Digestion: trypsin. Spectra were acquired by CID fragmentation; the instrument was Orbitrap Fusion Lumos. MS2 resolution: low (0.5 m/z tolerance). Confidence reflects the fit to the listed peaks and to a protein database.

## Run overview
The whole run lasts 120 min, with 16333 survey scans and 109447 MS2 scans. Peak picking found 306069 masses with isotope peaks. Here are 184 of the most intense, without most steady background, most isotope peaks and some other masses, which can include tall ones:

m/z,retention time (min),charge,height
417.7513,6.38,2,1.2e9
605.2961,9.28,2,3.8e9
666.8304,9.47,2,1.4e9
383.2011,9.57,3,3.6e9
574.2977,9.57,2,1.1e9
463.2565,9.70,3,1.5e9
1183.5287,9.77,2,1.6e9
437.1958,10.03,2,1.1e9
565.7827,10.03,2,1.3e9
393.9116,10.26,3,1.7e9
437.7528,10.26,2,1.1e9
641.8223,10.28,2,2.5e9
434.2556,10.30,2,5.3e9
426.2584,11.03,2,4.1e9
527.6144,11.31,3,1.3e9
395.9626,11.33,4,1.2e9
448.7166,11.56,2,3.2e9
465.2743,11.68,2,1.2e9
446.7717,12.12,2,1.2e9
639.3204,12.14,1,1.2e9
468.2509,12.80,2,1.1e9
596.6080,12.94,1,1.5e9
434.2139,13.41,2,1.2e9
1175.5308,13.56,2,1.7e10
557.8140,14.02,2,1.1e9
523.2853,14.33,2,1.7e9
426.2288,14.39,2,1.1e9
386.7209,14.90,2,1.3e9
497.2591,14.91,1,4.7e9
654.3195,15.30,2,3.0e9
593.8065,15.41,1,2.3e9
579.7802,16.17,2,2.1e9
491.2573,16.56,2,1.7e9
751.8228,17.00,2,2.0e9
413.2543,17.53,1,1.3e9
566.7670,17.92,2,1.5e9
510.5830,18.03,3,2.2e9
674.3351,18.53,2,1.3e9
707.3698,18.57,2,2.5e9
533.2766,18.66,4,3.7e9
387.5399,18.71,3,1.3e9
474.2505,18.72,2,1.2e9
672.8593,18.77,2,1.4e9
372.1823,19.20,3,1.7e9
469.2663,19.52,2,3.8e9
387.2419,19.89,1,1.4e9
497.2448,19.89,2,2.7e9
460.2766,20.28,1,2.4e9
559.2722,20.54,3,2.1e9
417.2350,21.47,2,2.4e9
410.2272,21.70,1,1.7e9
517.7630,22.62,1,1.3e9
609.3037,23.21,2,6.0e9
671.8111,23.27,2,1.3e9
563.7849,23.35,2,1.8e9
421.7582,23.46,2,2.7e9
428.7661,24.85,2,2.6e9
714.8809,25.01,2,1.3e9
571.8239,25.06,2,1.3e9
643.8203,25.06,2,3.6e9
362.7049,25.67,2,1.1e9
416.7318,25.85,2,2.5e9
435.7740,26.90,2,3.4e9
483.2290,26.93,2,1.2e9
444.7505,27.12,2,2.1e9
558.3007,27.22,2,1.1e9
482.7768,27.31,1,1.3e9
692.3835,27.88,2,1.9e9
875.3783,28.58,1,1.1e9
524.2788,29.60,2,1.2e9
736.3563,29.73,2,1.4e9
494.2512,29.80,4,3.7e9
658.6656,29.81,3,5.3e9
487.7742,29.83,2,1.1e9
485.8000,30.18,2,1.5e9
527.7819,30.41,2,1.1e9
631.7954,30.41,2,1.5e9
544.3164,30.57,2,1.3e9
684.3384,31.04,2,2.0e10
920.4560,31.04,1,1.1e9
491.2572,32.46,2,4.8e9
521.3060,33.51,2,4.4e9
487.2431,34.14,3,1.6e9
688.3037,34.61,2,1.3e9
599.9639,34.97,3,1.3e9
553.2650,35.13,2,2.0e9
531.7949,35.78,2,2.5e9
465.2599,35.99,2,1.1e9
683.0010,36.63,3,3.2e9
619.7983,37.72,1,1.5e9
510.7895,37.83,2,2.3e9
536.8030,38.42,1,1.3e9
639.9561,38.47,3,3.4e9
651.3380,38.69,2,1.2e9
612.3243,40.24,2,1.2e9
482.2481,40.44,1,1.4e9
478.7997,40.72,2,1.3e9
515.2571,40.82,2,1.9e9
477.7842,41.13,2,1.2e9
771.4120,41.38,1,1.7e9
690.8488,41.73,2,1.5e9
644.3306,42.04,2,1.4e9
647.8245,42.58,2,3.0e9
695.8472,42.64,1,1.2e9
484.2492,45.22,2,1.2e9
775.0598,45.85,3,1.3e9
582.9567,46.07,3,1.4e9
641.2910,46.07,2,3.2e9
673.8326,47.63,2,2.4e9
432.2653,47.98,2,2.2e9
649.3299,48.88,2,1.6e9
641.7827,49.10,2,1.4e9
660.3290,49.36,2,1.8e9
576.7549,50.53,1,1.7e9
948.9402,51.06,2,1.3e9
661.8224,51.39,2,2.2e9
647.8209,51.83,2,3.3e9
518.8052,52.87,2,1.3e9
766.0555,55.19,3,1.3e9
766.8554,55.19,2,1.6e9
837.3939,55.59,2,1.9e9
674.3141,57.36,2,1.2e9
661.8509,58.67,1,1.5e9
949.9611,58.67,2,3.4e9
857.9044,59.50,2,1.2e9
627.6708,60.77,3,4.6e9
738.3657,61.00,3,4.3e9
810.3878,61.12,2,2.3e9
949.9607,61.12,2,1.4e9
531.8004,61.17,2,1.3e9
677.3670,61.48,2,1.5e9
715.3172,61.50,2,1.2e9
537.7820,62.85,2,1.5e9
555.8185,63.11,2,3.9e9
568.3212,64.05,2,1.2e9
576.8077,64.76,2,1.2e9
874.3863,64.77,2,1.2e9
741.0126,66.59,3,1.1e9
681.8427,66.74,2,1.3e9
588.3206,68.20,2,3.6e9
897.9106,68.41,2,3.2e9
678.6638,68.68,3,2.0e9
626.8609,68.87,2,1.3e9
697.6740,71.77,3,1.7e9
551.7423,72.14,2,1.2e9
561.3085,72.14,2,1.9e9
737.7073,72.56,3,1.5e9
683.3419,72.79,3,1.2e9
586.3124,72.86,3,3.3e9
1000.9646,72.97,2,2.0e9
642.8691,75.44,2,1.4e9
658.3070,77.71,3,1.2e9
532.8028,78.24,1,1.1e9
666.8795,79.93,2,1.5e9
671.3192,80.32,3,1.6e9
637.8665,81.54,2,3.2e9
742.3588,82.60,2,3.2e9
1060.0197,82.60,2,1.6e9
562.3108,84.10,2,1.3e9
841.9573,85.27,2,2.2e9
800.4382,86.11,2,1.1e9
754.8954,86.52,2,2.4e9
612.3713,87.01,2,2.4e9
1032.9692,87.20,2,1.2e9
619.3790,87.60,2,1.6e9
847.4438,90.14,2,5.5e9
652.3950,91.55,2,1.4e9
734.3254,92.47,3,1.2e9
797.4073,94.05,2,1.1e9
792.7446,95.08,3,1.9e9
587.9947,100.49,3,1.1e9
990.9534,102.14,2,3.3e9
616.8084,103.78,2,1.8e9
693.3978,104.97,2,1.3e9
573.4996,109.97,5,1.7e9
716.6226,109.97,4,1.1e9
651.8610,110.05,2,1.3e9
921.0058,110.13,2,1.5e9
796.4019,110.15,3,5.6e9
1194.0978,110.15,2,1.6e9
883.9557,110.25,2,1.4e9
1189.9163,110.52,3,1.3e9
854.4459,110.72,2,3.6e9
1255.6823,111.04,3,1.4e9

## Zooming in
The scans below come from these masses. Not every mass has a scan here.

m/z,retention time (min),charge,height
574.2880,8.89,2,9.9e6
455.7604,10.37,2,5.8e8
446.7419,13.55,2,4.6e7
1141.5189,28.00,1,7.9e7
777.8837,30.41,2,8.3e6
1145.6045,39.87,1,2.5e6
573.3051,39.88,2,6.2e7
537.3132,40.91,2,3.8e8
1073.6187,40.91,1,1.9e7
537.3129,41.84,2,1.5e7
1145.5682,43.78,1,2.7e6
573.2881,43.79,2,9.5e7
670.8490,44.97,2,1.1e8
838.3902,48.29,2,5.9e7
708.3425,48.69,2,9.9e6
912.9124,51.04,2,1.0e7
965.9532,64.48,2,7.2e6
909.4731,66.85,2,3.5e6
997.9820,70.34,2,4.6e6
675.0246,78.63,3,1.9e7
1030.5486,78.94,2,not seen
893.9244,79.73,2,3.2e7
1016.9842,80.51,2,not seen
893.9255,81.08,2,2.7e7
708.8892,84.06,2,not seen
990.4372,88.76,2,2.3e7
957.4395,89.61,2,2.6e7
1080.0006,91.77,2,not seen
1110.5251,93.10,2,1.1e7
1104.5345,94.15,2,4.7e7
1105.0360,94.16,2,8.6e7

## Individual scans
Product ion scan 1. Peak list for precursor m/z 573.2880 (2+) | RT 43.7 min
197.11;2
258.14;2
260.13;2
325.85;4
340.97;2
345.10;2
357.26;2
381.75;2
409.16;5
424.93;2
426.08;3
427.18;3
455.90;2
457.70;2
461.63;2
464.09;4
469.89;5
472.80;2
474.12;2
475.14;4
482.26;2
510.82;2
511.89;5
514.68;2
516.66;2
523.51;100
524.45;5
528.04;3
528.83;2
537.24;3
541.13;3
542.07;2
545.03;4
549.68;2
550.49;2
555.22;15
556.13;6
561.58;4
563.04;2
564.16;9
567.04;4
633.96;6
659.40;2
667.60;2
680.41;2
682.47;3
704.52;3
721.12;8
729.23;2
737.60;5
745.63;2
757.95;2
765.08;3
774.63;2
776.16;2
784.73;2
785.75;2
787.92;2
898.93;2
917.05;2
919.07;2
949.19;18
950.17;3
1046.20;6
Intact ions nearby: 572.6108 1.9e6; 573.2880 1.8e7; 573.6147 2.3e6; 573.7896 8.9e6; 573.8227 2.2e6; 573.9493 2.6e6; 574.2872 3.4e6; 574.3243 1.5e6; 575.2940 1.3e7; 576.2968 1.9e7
Sequences that fit:
#1 VPC[Nethylmaleimide]SAVSVMK (0.99)
Annotated peaks: b3 = 424.93, y4 = 464.09, y8^2 = 475.14, b4 = 511.89, y9^2 = 523.51, y5-H2O = 545.03, a5 = 555.22, prec-H2O^2 = 564.16, y7 = 721.12, y8 = 949.19, y8 13C = 950.17, y9 = 1046.20

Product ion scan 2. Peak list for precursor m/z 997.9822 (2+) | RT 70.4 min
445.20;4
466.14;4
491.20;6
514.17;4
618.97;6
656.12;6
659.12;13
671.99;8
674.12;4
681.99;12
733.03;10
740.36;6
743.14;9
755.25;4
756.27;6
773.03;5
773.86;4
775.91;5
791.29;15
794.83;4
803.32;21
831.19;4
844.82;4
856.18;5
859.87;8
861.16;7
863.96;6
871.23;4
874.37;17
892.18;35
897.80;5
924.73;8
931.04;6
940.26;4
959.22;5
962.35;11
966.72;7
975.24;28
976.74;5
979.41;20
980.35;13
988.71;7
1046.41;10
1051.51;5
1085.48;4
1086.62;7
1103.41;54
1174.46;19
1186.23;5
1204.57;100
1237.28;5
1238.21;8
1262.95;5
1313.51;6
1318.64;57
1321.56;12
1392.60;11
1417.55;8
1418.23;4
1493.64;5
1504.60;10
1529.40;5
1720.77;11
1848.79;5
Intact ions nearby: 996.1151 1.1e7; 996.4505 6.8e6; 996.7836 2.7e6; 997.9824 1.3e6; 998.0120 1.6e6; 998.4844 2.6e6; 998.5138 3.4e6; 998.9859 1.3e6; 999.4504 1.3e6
Sequences that fit:
#1 GTMLSIAFAGANQNQDTGAK (0.99)
Annotated peaks: y5 = 491.20, b7-H2O = 656.12, b7 = 674.12, b8-H2O = 803.32, b9-H2O = 874.37, b9 = 892.18, y9 = 975.24, y10 = 1046.41, y11-H2O = 1085.48, y11 = 1103.41, y12 = 1174.46, y13 = 1321.56, y14 = 1392.60, b15 = 1504.60, b17 = 1720.77, b19 = 1848.79

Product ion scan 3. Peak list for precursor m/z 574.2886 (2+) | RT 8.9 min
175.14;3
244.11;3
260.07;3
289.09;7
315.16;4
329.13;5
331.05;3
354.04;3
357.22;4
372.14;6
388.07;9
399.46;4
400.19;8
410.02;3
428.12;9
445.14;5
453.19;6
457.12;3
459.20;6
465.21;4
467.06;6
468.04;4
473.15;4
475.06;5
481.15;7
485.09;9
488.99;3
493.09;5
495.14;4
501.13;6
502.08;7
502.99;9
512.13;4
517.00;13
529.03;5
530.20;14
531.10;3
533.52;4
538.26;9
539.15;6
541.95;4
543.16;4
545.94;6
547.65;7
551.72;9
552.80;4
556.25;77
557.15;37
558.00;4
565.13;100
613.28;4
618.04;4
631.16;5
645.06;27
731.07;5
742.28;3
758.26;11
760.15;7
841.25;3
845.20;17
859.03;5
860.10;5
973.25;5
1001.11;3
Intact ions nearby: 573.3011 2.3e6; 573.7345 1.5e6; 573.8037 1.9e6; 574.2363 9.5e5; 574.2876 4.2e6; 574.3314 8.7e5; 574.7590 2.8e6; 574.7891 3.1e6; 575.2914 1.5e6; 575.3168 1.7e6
Sequences that fit:
#1 GSGTSIQEVNR (0.99)
Annotated peaks: y2 = 289.09, y3 = 388.07, b6-H2O = 485.09, b6 = 502.99, y4 = 517.00, prec-H2O^2 = 565.13, b7 = 631.16, y5 = 645.06, b8-H2O = 742.28, y6 = 758.26, b8 = 760.15, b9-H2O = 841.25, y7 = 845.20, b10 = 973.25

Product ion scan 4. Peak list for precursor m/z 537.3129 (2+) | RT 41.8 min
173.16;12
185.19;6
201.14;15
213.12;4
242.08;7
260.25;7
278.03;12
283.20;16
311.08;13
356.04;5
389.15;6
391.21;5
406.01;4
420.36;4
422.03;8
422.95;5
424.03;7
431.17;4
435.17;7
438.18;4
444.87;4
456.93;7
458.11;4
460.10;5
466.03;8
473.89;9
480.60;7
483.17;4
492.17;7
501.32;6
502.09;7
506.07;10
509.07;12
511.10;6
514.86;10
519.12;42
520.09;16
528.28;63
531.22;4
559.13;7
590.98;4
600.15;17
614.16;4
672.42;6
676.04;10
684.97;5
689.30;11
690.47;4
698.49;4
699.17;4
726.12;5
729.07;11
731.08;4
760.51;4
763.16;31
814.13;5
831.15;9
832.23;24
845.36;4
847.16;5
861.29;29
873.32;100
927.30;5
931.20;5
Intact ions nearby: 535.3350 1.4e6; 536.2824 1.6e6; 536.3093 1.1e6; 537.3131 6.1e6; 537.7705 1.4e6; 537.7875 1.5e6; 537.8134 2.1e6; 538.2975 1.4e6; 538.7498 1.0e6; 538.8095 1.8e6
Sequences that fit:
#1 TVGSGIVAEIK (0.99)
Annotated peaks: b2 = 201.14, y3 = 389.15, y4 = 460.10, b6 = 514.86, prec-H2O^2 = 528.28, y5 = 559.13, b7 = 614.16, y7 = 729.07, b9 = 814.13, y9 = 873.32, b10 = 927.30

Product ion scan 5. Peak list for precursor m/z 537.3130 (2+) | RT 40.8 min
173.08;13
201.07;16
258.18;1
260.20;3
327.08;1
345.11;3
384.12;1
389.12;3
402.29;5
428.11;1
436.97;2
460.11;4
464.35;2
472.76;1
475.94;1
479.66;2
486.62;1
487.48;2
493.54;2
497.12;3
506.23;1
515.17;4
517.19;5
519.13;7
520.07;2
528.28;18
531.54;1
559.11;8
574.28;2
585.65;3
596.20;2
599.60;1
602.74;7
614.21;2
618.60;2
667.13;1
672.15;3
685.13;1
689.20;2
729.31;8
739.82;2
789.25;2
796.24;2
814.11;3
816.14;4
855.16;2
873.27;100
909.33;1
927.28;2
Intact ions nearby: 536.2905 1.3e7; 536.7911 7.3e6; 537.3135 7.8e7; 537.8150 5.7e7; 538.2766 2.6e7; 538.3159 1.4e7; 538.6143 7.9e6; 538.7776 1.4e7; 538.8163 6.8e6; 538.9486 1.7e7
Same precursor as scan 4. Recurring here: scan 4's b6, b9, b10, y3, y4, y5, y7 and y9.
Sequences that fit:
#1 TVGSGIVAEIK (0.99)
Annotated peaks: a2 = 173.08, b2 = 201.07, y2 = 260.20, b4 = 345.11, y3 = 389.12, b5 = 402.29, y4 = 460.11, b6-H2O = 497.12, b6 = 515.17, prec-H2O^2 = 528.28, y5 = 559.11, y6 = 672.15, y7 = 729.31, b9 = 814.11, y9 = 873.27, b10 = 927.28

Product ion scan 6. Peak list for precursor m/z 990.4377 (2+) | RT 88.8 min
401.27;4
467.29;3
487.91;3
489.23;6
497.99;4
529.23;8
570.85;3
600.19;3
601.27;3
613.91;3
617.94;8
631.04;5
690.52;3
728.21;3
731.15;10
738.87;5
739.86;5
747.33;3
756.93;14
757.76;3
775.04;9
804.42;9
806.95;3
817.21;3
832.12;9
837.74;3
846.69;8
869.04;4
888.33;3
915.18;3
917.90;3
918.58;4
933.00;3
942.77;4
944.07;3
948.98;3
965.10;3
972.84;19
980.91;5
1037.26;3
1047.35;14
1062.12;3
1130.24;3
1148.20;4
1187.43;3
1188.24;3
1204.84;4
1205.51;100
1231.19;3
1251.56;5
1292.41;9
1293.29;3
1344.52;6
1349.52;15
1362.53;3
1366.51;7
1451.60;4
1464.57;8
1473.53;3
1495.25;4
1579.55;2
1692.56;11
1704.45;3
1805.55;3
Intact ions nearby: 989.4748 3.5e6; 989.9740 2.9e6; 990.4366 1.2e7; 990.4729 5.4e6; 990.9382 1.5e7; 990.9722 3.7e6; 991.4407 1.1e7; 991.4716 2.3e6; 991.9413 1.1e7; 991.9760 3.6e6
Sequences that fit:
#1 WTC[Nethylmaleimide]DGSPEFTIENVEK (0.99)
Annotated peaks: a3 = 487.91, y4 = 489.23, b3-H2O = 497.99, y5-H2O = 600.19, y5 = 617.94, b4 = 631.04, y6 = 731.15, b6-H2O = 756.93, b6-H2O 13C = 757.76, b6 = 775.04, y7 = 832.12, y14^2 = 846.69, b9-H2O = 1130.24, b9 = 1148.20, y10-H2O = 1187.43, y10 = 1205.51, b10-H2O = 1231.19, y11 = 1292.41, y11 13C = 1293.29, b11-H2O = 1344.52, y12 = 1349.52, b11 = 1362.53, y13 = 1464.57, b12-H2O = 1473.53, y14 = 1692.56, b14 = 1704.45, a15 = 1805.55

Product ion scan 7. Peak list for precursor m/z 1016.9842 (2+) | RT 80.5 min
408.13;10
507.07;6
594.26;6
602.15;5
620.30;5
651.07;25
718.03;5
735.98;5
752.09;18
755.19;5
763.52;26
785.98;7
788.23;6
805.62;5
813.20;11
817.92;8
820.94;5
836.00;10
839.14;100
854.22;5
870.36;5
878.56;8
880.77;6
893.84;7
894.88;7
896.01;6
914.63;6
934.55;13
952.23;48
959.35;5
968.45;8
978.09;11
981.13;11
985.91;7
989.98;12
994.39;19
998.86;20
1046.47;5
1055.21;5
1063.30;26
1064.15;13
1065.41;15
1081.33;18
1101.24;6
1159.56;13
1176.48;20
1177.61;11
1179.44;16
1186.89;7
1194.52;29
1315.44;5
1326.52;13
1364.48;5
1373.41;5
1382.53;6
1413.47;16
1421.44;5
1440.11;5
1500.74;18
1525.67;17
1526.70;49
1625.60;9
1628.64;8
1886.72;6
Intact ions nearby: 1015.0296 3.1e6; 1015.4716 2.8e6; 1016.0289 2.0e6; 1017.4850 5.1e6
Sequences that fit:
#1 EFQQSSFNIISTGGEFNK (0.99)
Annotated peaks: y3 = 408.13, y5 = 594.26, b5-H2O = 602.15, b5 = 620.30, y6 = 651.07, y7 = 752.09, y8 = 839.14, b7 = 854.22, y9 = 952.23, b8 = 968.45, b9-H2O = 1063.30, b9-H2O 13C = 1064.15, y10 = 1065.41, b9 = 1081.33, b10-H2O = 1176.48, b10-H2O 13C = 1177.61, y11 = 1179.44, b10 = 1194.52, y12 = 1326.52, b12-H2O = 1364.48, b12 = 1382.53, y13 = 1413.47, b13-H2O = 1421.44, y14 = 1500.74, b15 = 1625.60, y15 = 1628.64

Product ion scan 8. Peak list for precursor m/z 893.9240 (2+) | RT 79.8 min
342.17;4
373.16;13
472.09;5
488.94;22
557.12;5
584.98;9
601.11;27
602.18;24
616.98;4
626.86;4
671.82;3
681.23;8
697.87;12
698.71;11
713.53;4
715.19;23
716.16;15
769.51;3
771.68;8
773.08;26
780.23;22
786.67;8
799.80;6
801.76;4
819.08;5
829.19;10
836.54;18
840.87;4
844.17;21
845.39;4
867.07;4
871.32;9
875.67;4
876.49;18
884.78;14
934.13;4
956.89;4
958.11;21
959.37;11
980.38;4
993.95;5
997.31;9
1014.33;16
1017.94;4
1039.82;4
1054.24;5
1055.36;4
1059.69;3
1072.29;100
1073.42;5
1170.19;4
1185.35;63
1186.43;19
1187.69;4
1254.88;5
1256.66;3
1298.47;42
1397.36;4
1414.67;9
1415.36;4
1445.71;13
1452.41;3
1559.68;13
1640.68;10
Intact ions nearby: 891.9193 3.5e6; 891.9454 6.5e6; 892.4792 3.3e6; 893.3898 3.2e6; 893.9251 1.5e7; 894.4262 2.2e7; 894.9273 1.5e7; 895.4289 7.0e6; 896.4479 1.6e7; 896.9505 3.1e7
Sequences that fit:
#1 NINFLINNAGDC[Nethylmaleimide]PEK (0.99)
Annotated peaks: b3 = 342.17, y3 = 373.16, b4-NH3 = 472.09, b4 = 488.94, b5-NH3 = 584.98, y4 = 601.11, b6 = 715.19, y6 = 773.08, y13^2 = 780.23, b7 = 829.19, y7 = 844.17, prec-H2O^2 = 884.78, y8 = 958.11, b9-NH3 = 997.31, b9 = 1014.33, y9 = 1072.29, y9 13C = 1073.42, y10 = 1185.35, y11 = 1298.47, b12-NH3 = 1397.36, b12 = 1414.67, y12 = 1445.71, y13 = 1559.68, b14 = 1640.68

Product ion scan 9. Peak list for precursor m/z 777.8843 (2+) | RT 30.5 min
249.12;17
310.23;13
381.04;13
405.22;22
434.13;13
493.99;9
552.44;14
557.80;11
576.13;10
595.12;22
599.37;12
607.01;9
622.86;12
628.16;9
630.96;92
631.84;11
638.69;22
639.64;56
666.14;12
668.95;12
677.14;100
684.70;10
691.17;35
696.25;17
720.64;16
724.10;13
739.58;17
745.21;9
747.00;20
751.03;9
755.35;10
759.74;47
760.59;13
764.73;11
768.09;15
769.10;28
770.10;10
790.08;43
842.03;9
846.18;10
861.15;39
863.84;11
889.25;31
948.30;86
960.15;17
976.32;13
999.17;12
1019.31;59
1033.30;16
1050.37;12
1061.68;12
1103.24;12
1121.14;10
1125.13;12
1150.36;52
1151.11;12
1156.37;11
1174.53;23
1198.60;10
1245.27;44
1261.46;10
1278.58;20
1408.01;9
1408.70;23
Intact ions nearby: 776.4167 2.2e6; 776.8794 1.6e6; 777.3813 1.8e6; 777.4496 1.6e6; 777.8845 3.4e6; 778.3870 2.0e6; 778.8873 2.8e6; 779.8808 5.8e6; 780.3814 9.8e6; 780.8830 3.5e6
Sequences that fit:
#1 YLQMASHETLAYK (0.99)
Annotated peaks: a2 = 249.12, y2 = 310.23, y3 = 381.04, b3 = 405.22, y4 = 493.99, y5 = 595.12, b5 = 607.01, y11^2 = 639.64, b6-NH3 = 677.14, y6 = 724.10, y7 = 861.15, y8 = 948.30, b8 = 960.15, y9 = 1019.31, y10 = 1150.36, b10-H2O = 1156.37, b10 = 1174.53, b11 = 1245.27, y11-NH3 = 1261.46, y11 = 1278.58

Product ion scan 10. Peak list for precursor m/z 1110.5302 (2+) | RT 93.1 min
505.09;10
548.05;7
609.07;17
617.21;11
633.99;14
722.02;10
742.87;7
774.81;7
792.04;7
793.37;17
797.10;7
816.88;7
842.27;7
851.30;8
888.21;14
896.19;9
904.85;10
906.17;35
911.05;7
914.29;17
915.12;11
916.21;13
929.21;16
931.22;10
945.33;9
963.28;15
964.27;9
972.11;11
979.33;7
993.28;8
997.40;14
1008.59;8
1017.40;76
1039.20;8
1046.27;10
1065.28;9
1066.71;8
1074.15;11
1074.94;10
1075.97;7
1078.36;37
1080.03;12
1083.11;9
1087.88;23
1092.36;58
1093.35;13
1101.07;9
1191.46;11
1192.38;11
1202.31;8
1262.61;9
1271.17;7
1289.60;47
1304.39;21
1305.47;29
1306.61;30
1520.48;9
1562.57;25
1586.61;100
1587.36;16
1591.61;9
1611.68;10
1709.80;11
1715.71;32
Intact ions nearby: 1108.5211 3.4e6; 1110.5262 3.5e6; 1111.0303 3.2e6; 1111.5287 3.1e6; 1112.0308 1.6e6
Sequences that fit:
#1 NYNIEPSISTSYEIGTEFR (0.99)
Annotated peaks: b4 = 505.09, y5 = 609.07, b5-NH3 = 617.21, b5 = 633.99, y6 = 722.02, y7 = 851.30, b8-NH3 = 914.29, b8-NH3 13C = 915.12, b8 = 931.22, y17^2 = 972.11, y8-NH3 = 997.40, y10 = 1202.31, y11 = 1289.60, y14 = 1586.61, b14 = 1611.68, y15 = 1715.71

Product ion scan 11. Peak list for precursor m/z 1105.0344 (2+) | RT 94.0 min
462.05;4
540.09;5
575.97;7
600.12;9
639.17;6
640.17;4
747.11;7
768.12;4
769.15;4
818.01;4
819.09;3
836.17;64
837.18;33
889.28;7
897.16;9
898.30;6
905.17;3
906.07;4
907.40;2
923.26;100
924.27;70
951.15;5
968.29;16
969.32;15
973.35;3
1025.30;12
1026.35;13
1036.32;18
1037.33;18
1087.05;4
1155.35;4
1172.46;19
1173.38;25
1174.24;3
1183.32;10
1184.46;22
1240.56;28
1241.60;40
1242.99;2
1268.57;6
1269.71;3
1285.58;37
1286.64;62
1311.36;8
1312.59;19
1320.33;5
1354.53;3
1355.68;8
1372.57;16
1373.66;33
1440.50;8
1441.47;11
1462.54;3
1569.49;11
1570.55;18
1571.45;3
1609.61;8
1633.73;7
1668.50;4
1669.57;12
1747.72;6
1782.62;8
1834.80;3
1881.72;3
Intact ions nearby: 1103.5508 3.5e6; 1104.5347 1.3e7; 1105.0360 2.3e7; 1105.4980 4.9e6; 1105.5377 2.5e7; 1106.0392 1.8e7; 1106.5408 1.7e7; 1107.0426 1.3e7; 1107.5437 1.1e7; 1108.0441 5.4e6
Sequences that fit:
#1 AQQVLVEEAGFISPYN[Deamidated]SC[Nethylmaleimide]K (0.85)
Annotated peaks: y3 = 462.05, b5 = 540.09, b6 = 639.17, b8 = 897.16, b8 13C = 898.30, y7 = 924.27, b9 = 968.29, b10 = 1025.30, y8 = 1037.33, b11-NH3 = 1155.35, b11 = 1172.46, y9 = 1184.46, y10 = 1241.60, b12-NH3 = 1268.57, b12-NH3 13C = 1269.71, b12 = 1285.58, y11 = 1312.59, b13-H2O = 1354.53, b13-NH3 = 1355.68, b13 = 1372.57, y12 = 1441.47, y13 = 1570.55, y13 13C = 1571.45, y14 = 1669.57, b16 = 1747.72, y15 = 1782.62, b17 = 1834.80, y16 = 1881.72

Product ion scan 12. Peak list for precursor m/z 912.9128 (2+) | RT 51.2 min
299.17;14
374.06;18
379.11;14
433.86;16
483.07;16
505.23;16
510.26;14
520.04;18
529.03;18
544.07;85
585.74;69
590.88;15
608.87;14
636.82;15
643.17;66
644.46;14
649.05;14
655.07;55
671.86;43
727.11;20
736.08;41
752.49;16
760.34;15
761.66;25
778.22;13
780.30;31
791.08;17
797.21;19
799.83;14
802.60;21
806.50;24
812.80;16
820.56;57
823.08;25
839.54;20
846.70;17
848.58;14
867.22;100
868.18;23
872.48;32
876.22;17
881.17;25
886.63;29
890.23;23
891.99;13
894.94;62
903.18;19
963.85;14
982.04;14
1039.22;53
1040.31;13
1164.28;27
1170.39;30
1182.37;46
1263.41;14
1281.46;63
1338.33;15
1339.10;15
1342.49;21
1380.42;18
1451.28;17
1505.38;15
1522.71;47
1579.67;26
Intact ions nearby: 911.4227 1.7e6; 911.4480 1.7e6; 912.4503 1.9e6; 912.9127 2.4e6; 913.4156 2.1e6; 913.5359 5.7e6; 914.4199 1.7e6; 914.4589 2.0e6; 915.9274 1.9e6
Sequences that fit:
#1 [Gln->pyro-Glu]-QEIEGDMGDSHVGLQAR (0.99)
Annotated peaks: y3 = 374.06, b4 = 483.07, y10^2 = 520.04, y5 = 544.07, y11^2 = 585.74, y6 = 643.17, b6 = 655.07, y13^2 = 671.86, y14^2 = 736.08, y7 = 780.30, y8 = 867.22, y8 13C = 868.18, y10 = 1039.22, y10 13C = 1040.31, b11-H2O = 1164.28, y11 = 1170.39, b11 = 1182.37, b12-H2O = 1263.41, b12 = 1281.46, b13 = 1338.33, y13 = 1342.49, b14 = 1451.28, b15 = 1579.67

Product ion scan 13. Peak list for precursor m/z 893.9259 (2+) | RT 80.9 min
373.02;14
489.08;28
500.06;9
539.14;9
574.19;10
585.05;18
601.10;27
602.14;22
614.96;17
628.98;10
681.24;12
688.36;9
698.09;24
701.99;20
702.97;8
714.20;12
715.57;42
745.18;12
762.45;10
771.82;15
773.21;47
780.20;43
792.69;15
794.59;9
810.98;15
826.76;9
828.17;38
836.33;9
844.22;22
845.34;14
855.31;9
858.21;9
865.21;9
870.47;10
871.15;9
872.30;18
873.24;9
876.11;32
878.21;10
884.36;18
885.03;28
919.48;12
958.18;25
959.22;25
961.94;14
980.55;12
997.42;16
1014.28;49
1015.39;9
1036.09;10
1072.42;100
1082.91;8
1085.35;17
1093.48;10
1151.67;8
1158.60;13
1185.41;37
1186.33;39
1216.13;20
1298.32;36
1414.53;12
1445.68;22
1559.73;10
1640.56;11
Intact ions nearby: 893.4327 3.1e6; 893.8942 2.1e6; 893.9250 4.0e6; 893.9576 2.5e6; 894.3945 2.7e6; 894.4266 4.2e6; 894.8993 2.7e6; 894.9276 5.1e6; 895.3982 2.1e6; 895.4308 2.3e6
Same precursor as scan 8. Shared peaks include that scan's y7, y8, y9, y10, y11, y12, y13 and y13^2.
Sequences that fit:
#1 NINFLINNAGDC[Nethylmaleimide]PEK (0.99)
Annotated peaks: y3 = 373.02, b4 = 489.08, a5 = 574.19, b5-NH3 = 585.05, y4 = 601.10, b6-NH3 or y5-H2O = 698.09, y6 = 773.21, y13^2 = 780.20, y7 = 844.22, y7 13C = 845.34, prec-H2O^2 = 885.03, y8 = 958.18, b9-NH3 = 997.42, b9 = 1014.28, b9 13C = 1015.39, y9 = 1072.42, y10 = 1185.41, b11 = 1186.33, y11 = 1298.32, b12 = 1414.53, y12 = 1445.68, y13 = 1559.73, b14 = 1640.56

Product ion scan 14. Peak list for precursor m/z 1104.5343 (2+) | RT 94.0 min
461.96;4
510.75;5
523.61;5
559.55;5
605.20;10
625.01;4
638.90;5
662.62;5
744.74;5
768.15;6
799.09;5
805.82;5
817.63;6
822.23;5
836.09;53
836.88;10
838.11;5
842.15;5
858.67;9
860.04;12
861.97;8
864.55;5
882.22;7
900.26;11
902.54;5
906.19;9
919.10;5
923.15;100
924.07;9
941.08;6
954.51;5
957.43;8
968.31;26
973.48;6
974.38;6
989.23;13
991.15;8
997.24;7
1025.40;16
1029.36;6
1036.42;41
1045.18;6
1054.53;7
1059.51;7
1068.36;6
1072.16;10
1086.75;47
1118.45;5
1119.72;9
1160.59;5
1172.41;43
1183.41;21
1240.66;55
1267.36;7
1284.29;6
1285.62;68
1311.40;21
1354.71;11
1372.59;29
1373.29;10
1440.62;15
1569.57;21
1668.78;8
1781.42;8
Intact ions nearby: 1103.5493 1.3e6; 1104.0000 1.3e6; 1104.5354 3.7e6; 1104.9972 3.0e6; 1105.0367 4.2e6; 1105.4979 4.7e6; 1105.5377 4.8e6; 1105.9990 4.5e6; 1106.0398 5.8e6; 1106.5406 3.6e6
Against scan 11, this peptide measures about 1.00 Da lighter. Shared peaks include that scan's b9, b10, b11, b12, b13 and y3.
Sequences that fit:
#1 AQQVLVEEAGFISPYNSC[Nethylmaleimide]K (0.99)
Annotated peaks: y3 = 461.96, b7 = 768.15, y6 = 836.09, y7-NH3 = 906.19, y7 = 923.15, y7 13C = 924.07, y16^2 = 941.08, b9 = 968.31, b10 = 1025.40, y8 = 1036.42, b11 = 1172.41, y9 = 1183.41, y10 = 1240.66, b12 = 1285.62, y11 = 1311.40, b13-H2O = 1354.71, b13 = 1372.59, y12 = 1440.62, y13 = 1569.57, y14 = 1668.78

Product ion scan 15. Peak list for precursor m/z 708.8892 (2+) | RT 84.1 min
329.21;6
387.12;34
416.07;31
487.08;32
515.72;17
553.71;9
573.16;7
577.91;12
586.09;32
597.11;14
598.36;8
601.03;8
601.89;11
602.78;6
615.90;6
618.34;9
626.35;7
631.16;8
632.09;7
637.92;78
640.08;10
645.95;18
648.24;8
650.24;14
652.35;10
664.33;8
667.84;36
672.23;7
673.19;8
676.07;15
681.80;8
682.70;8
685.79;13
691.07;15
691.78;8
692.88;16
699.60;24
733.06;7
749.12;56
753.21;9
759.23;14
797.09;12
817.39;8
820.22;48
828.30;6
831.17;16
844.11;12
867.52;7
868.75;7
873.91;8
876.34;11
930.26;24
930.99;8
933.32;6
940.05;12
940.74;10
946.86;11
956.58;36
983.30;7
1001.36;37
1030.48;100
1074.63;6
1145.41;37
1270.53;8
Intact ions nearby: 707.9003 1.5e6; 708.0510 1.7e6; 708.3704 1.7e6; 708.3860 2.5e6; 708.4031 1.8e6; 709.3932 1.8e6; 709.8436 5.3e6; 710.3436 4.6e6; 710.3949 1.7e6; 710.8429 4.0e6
Sequences that fit:
#1 TGIDPLAYVAPTAK (0.99)
Annotated peaks: b4 = 387.12, y4 = 416.07, y5 = 487.08, y10^2 = 515.72, y11^2 = 573.16, y6 = 586.09, b6 = 597.11, b7-H2O = 650.24, prec-H2O^2 = 699.60, y7 = 749.12, y8 = 820.22, b8 = 831.17, b9 = 930.26, y9 = 933.32, b10-H2O = 983.30, b10 = 1001.36, y10 = 1030.48, y11 = 1145.41, b13 = 1270.53

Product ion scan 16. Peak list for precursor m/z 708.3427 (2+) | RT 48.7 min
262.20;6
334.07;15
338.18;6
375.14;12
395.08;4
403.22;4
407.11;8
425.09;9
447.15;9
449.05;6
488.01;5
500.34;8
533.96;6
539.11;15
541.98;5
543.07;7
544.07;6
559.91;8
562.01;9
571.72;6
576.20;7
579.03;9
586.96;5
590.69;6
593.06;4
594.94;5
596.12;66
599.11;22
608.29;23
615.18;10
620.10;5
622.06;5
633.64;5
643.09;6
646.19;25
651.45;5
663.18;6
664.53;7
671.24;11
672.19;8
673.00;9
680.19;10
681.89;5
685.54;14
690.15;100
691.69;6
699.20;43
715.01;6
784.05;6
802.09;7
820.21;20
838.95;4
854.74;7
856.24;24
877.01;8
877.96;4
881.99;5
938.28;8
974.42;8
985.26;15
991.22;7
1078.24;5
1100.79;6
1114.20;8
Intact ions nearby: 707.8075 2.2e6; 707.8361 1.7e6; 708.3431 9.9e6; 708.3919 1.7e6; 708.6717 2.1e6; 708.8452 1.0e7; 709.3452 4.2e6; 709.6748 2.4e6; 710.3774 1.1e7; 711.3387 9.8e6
Sequences that fit:
#1 ISTEEFIGNSYR (0.99)
Annotated peaks: y3-H2O = 407.11, y3 = 425.09, y4 = 539.11, b5-H2O = 541.98, y5-NH3 = 579.03, y5 = 596.12, y10-H2O^2 = 599.11, y10^2 = 608.29, b6-NH3 = 690.15, prec-H2O^2 = 699.20, b7 = 820.21, y7 = 856.24, y8 = 985.26, b9 = 991.22, b10 = 1078.24, y9 = 1114.20

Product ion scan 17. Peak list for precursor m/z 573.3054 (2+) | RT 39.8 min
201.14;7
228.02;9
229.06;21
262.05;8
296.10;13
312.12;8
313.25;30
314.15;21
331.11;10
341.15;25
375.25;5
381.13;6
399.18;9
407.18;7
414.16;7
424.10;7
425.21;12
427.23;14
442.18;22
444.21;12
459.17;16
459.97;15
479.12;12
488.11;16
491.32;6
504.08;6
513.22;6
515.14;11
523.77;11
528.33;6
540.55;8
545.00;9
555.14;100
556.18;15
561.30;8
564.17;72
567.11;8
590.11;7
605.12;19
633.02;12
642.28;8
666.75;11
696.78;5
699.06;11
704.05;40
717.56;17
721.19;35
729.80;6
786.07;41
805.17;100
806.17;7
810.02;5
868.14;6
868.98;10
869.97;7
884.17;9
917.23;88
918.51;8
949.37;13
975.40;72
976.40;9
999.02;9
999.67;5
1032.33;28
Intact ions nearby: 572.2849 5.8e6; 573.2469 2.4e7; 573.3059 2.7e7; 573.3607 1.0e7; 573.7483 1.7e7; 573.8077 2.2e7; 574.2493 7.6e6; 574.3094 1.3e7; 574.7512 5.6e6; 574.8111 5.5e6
Sequences that fit:
#1 GIGLTAEEIDK (0.99)
Annotated peaks: b3 = 228.02, y2 = 262.05, b4 = 341.15, y3 = 375.25, a5 = 414.16, b5-H2O = 424.10, b5 = 442.18, y9^2 = 488.11, y4 = 504.08, b6 = 513.22, y10^2 = 545.00, prec-H2O^2 = 564.17, b7 = 642.28, y7 = 805.17, y7 13C = 806.17, y8 = 918.51, y9 = 975.40, y9 13C = 976.40

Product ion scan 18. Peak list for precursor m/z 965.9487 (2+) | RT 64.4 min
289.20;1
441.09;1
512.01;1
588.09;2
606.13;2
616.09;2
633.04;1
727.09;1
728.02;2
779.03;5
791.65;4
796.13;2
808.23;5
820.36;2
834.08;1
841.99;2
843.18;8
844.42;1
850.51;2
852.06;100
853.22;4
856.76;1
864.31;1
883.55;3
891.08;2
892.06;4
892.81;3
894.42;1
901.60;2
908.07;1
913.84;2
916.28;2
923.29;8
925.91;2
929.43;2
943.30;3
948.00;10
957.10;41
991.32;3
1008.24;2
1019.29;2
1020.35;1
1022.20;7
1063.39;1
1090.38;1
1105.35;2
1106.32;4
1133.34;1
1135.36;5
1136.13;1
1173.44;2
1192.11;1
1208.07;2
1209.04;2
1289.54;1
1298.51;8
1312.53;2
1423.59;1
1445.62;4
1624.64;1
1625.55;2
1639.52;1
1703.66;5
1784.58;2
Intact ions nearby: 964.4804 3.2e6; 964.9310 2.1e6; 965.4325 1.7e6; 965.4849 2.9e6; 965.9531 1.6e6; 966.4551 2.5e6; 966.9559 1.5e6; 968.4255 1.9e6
Sequences that fit:
#1 QYGHFYLVDTTAMDAAK (0.99)
Annotated peaks: y6-H2O = 588.09, b5-NH3 = 616.09, b6-NH3 = 779.03, y14^2 = 791.65, y8 = 808.23, y15^2 = 820.36, b7-H2O = 891.08, y9 = 923.29, prec-H2O^2 = 957.10, b8-NH3 = 991.32, b8 = 1008.24, y10 = 1022.20, b9-H2O = 1105.35, b9-NH3 = 1106.32, y11 = 1135.36, y12 = 1298.51, y13 = 1445.62

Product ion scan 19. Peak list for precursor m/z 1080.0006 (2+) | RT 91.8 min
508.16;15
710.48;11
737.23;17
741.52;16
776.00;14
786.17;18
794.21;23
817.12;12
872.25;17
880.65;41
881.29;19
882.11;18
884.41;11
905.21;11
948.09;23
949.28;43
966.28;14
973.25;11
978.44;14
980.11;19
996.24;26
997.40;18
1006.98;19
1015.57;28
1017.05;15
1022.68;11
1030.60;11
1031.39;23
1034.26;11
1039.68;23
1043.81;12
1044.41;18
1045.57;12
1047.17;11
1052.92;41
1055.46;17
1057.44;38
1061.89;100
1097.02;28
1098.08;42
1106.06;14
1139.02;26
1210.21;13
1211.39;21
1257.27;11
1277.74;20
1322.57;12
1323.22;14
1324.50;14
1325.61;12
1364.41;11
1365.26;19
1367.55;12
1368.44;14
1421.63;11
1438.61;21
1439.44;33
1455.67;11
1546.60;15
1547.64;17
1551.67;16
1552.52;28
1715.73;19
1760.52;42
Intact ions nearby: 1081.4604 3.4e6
Sequences that fit:
#1 SEQVYIDLITDSGTGAMSDR with an M+1 precursor (0.99)
Annotated peaks: y4 = 508.16, y7 = 737.23, y8 = 794.21, y9 = 881.29, y10 = 996.24, y10 13C = 997.40, b9-NH3 = 1044.41, b9-NH3 13C = 1045.57, y12 = 1210.21, b12 = 1364.41, b13 = 1421.63, y14 = 1438.61, y15 = 1551.67

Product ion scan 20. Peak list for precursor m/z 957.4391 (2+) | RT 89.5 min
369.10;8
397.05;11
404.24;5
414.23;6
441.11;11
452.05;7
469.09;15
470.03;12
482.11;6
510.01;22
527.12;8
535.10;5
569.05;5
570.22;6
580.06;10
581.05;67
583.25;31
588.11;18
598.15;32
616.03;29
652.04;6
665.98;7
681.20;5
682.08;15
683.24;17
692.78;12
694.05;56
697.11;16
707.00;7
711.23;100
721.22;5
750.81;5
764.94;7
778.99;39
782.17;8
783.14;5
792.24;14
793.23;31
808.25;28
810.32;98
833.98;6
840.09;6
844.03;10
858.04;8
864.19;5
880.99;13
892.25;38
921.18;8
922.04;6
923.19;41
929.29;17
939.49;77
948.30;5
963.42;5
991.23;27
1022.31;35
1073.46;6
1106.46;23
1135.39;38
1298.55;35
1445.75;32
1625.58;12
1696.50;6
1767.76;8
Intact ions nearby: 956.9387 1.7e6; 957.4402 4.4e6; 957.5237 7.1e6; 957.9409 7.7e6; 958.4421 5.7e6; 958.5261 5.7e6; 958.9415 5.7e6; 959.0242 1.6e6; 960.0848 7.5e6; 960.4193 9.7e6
Relative to scan 18, the neutral mass is about 17.02 Da lighter. Shared peaks include that scan's y8, y9, y10, y11, y12 and y13. Moved by the same mass: scan 18's b8 to 991.23.
Sequences that fit:
#1 [Gln->pyro-Glu]-QYGHFYLVDTTAMDAAK (0.99)
Annotated peaks: y4 = 404.24, a4 = 441.11, b4-NH3 = 452.05, b4 = 469.09, y5 = 535.10, a5 or y6-H2O = 588.11, b5-H2O = 598.15, b5 = 616.03, y7 = 707.00, b6 = 778.99, y14^2 = 792.24, y8 = 808.25, a7 = 864.19, b7 = 892.25, y9 = 923.19, prec-H2O^2 = 948.30, a8 = 963.42, b8 = 991.23, y10 = 1022.31, b9 = 1106.46, y11 = 1135.39, y12 = 1298.55, y13 = 1445.75, b14 = 1625.58, b15 = 1696.50, b16 = 1767.76

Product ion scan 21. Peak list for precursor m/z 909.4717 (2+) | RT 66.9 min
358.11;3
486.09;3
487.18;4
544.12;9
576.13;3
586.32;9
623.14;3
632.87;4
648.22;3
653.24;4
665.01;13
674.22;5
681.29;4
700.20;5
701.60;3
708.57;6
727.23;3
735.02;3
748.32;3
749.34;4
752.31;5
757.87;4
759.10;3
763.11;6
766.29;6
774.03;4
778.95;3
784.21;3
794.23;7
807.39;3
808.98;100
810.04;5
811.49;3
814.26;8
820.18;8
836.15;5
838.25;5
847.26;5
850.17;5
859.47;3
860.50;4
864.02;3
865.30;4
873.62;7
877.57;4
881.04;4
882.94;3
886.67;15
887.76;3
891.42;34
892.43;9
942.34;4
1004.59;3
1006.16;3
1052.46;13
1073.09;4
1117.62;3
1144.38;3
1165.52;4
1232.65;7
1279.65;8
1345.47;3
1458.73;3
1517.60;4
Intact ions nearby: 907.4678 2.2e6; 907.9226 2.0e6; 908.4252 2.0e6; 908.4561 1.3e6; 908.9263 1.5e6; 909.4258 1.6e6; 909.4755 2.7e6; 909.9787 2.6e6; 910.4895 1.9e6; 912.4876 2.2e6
Sequences that fit:
#1 NSLSHNLSTYDLLNVK (0.99)
Annotated peaks: y5 = 586.32, b6 = 653.24, b7-H2O = 748.32, b7-NH3 = 749.34, y13^2 = 752.31, b7 = 766.29, y14^2 = 808.98, y9 = 1052.46, b10 = 1117.62, y10 = 1165.52, y11 = 1279.65, b12 = 1345.47, b13 = 1458.73

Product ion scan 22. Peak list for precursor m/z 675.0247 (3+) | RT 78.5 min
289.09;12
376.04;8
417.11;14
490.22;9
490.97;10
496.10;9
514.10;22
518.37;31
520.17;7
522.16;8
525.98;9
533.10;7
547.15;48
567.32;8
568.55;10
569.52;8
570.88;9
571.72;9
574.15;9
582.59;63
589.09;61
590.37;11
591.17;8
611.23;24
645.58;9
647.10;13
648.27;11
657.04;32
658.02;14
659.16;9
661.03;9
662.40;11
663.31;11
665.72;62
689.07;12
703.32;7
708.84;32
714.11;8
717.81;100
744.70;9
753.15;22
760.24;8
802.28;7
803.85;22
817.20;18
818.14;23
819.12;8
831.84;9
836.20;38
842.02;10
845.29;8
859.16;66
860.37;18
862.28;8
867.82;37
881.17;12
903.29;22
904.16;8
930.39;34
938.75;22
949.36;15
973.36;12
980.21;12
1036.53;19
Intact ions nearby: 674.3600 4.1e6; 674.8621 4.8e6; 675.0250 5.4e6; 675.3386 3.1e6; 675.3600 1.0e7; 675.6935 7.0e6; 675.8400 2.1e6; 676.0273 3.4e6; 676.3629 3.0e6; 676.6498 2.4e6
Sequences that fit:
#1 EHFPELQVIAGNVATGAAAK (0.99)
Annotated peaks: y3 = 289.09, y5 = 417.11, y6 = 518.37, y12^2 = 522.16, b9^2 = 547.15, b10^2 = 582.59, y7 = 589.09, b11^2 = 611.23, b13-H2O^2 = 708.84, b13^2 = 717.81, b6 or b14^2 = 753.15, y9 = 802.28, b15^2 = 803.85, b17^2 = 867.82, b7 = 881.17, b18^2 = 903.29, y11 = 930.39, b8 = 980.21

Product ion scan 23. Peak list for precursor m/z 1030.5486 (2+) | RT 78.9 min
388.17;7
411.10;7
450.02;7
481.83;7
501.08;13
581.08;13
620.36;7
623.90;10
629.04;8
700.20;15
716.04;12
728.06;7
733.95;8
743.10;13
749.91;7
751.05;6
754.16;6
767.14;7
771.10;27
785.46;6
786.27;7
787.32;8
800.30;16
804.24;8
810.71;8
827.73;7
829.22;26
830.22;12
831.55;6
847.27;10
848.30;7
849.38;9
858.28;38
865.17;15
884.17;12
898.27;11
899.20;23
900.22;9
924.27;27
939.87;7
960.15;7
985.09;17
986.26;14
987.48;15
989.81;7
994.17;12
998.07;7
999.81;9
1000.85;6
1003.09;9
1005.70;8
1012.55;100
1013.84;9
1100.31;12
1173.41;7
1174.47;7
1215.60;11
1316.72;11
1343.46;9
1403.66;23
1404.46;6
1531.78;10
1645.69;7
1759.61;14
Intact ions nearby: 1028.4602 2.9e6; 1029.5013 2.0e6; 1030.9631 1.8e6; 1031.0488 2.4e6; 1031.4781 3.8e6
Sequences that fit:
#1 LVTTNQSTDLESAAQILQK (0.99)
Annotated peaks: y3 = 388.17, y4 or a5 = 501.08, y6 = 700.20, a7 = 716.04, y7-NH3 = 754.16, y7 = 771.10, y8 = 858.28, y17^2 = 924.27, b9 = 960.15, y9 = 987.48, y10 = 1100.31, y11 = 1215.60, y12 = 1316.72, b13-NH3 = 1343.46, y13 = 1403.66, y14 = 1531.78, y15 = 1645.69

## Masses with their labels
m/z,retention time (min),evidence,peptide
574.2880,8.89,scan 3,GSGTSIQEVNR
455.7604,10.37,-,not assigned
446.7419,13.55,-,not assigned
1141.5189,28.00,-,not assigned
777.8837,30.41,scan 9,YLQMASHETLAYK
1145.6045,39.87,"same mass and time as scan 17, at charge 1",GIGLTAEEIDK
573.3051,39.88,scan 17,GIGLTAEEIDK
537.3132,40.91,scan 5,TVGSGIVAEIK
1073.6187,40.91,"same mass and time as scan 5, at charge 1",TVGSGIVAEIK
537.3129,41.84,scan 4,TVGSGIVAEIK
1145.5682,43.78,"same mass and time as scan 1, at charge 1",VPC[Nethylmaleimide]SAVSVMK
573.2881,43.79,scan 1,VPC[Nethylmaleimide]SAVSVMK
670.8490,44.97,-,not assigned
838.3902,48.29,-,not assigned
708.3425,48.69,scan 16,ISTEEFIGNSYR
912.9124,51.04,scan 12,[Gln->pyro-Glu]-QEIEGDMGDSHVGLQAR
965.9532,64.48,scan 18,QYGHFYLVDTTAMDAAK
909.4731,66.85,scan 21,NSLSHNLSTYDLLNVK
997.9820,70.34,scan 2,GTMLSIAFAGANQNQDTGAK
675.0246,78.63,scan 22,EHFPELQVIAGNVATGAAAK
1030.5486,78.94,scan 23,LVTTNQSTDLESAAQILQK
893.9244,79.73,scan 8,NINFLINNAGDC[Nethylmaleimide]PEK
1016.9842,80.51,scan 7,EFQQSSFNIISTGGEFNK
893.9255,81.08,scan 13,NINFLINNAGDC[Nethylmaleimide]PEK
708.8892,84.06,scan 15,TGIDPLAYVAPTAK
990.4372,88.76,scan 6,WTC[Nethylmaleimide]DGSPEFTIENVEK
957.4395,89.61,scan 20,[Gln->pyro-Glu]-QYGHFYLVDTTAMDAAK
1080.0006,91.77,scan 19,SEQVYIDLITDSGTGAMSDR with an M+1 precursor
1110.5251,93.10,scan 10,NYNIEPSISTSYEIGTEFR
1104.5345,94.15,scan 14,AQQVLVEEAGFISPYNSC[Nethylmaleimide]K
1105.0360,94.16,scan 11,AQQVLVEEAGFISPYN[Deamidated]SC[Nethylmaleimide]K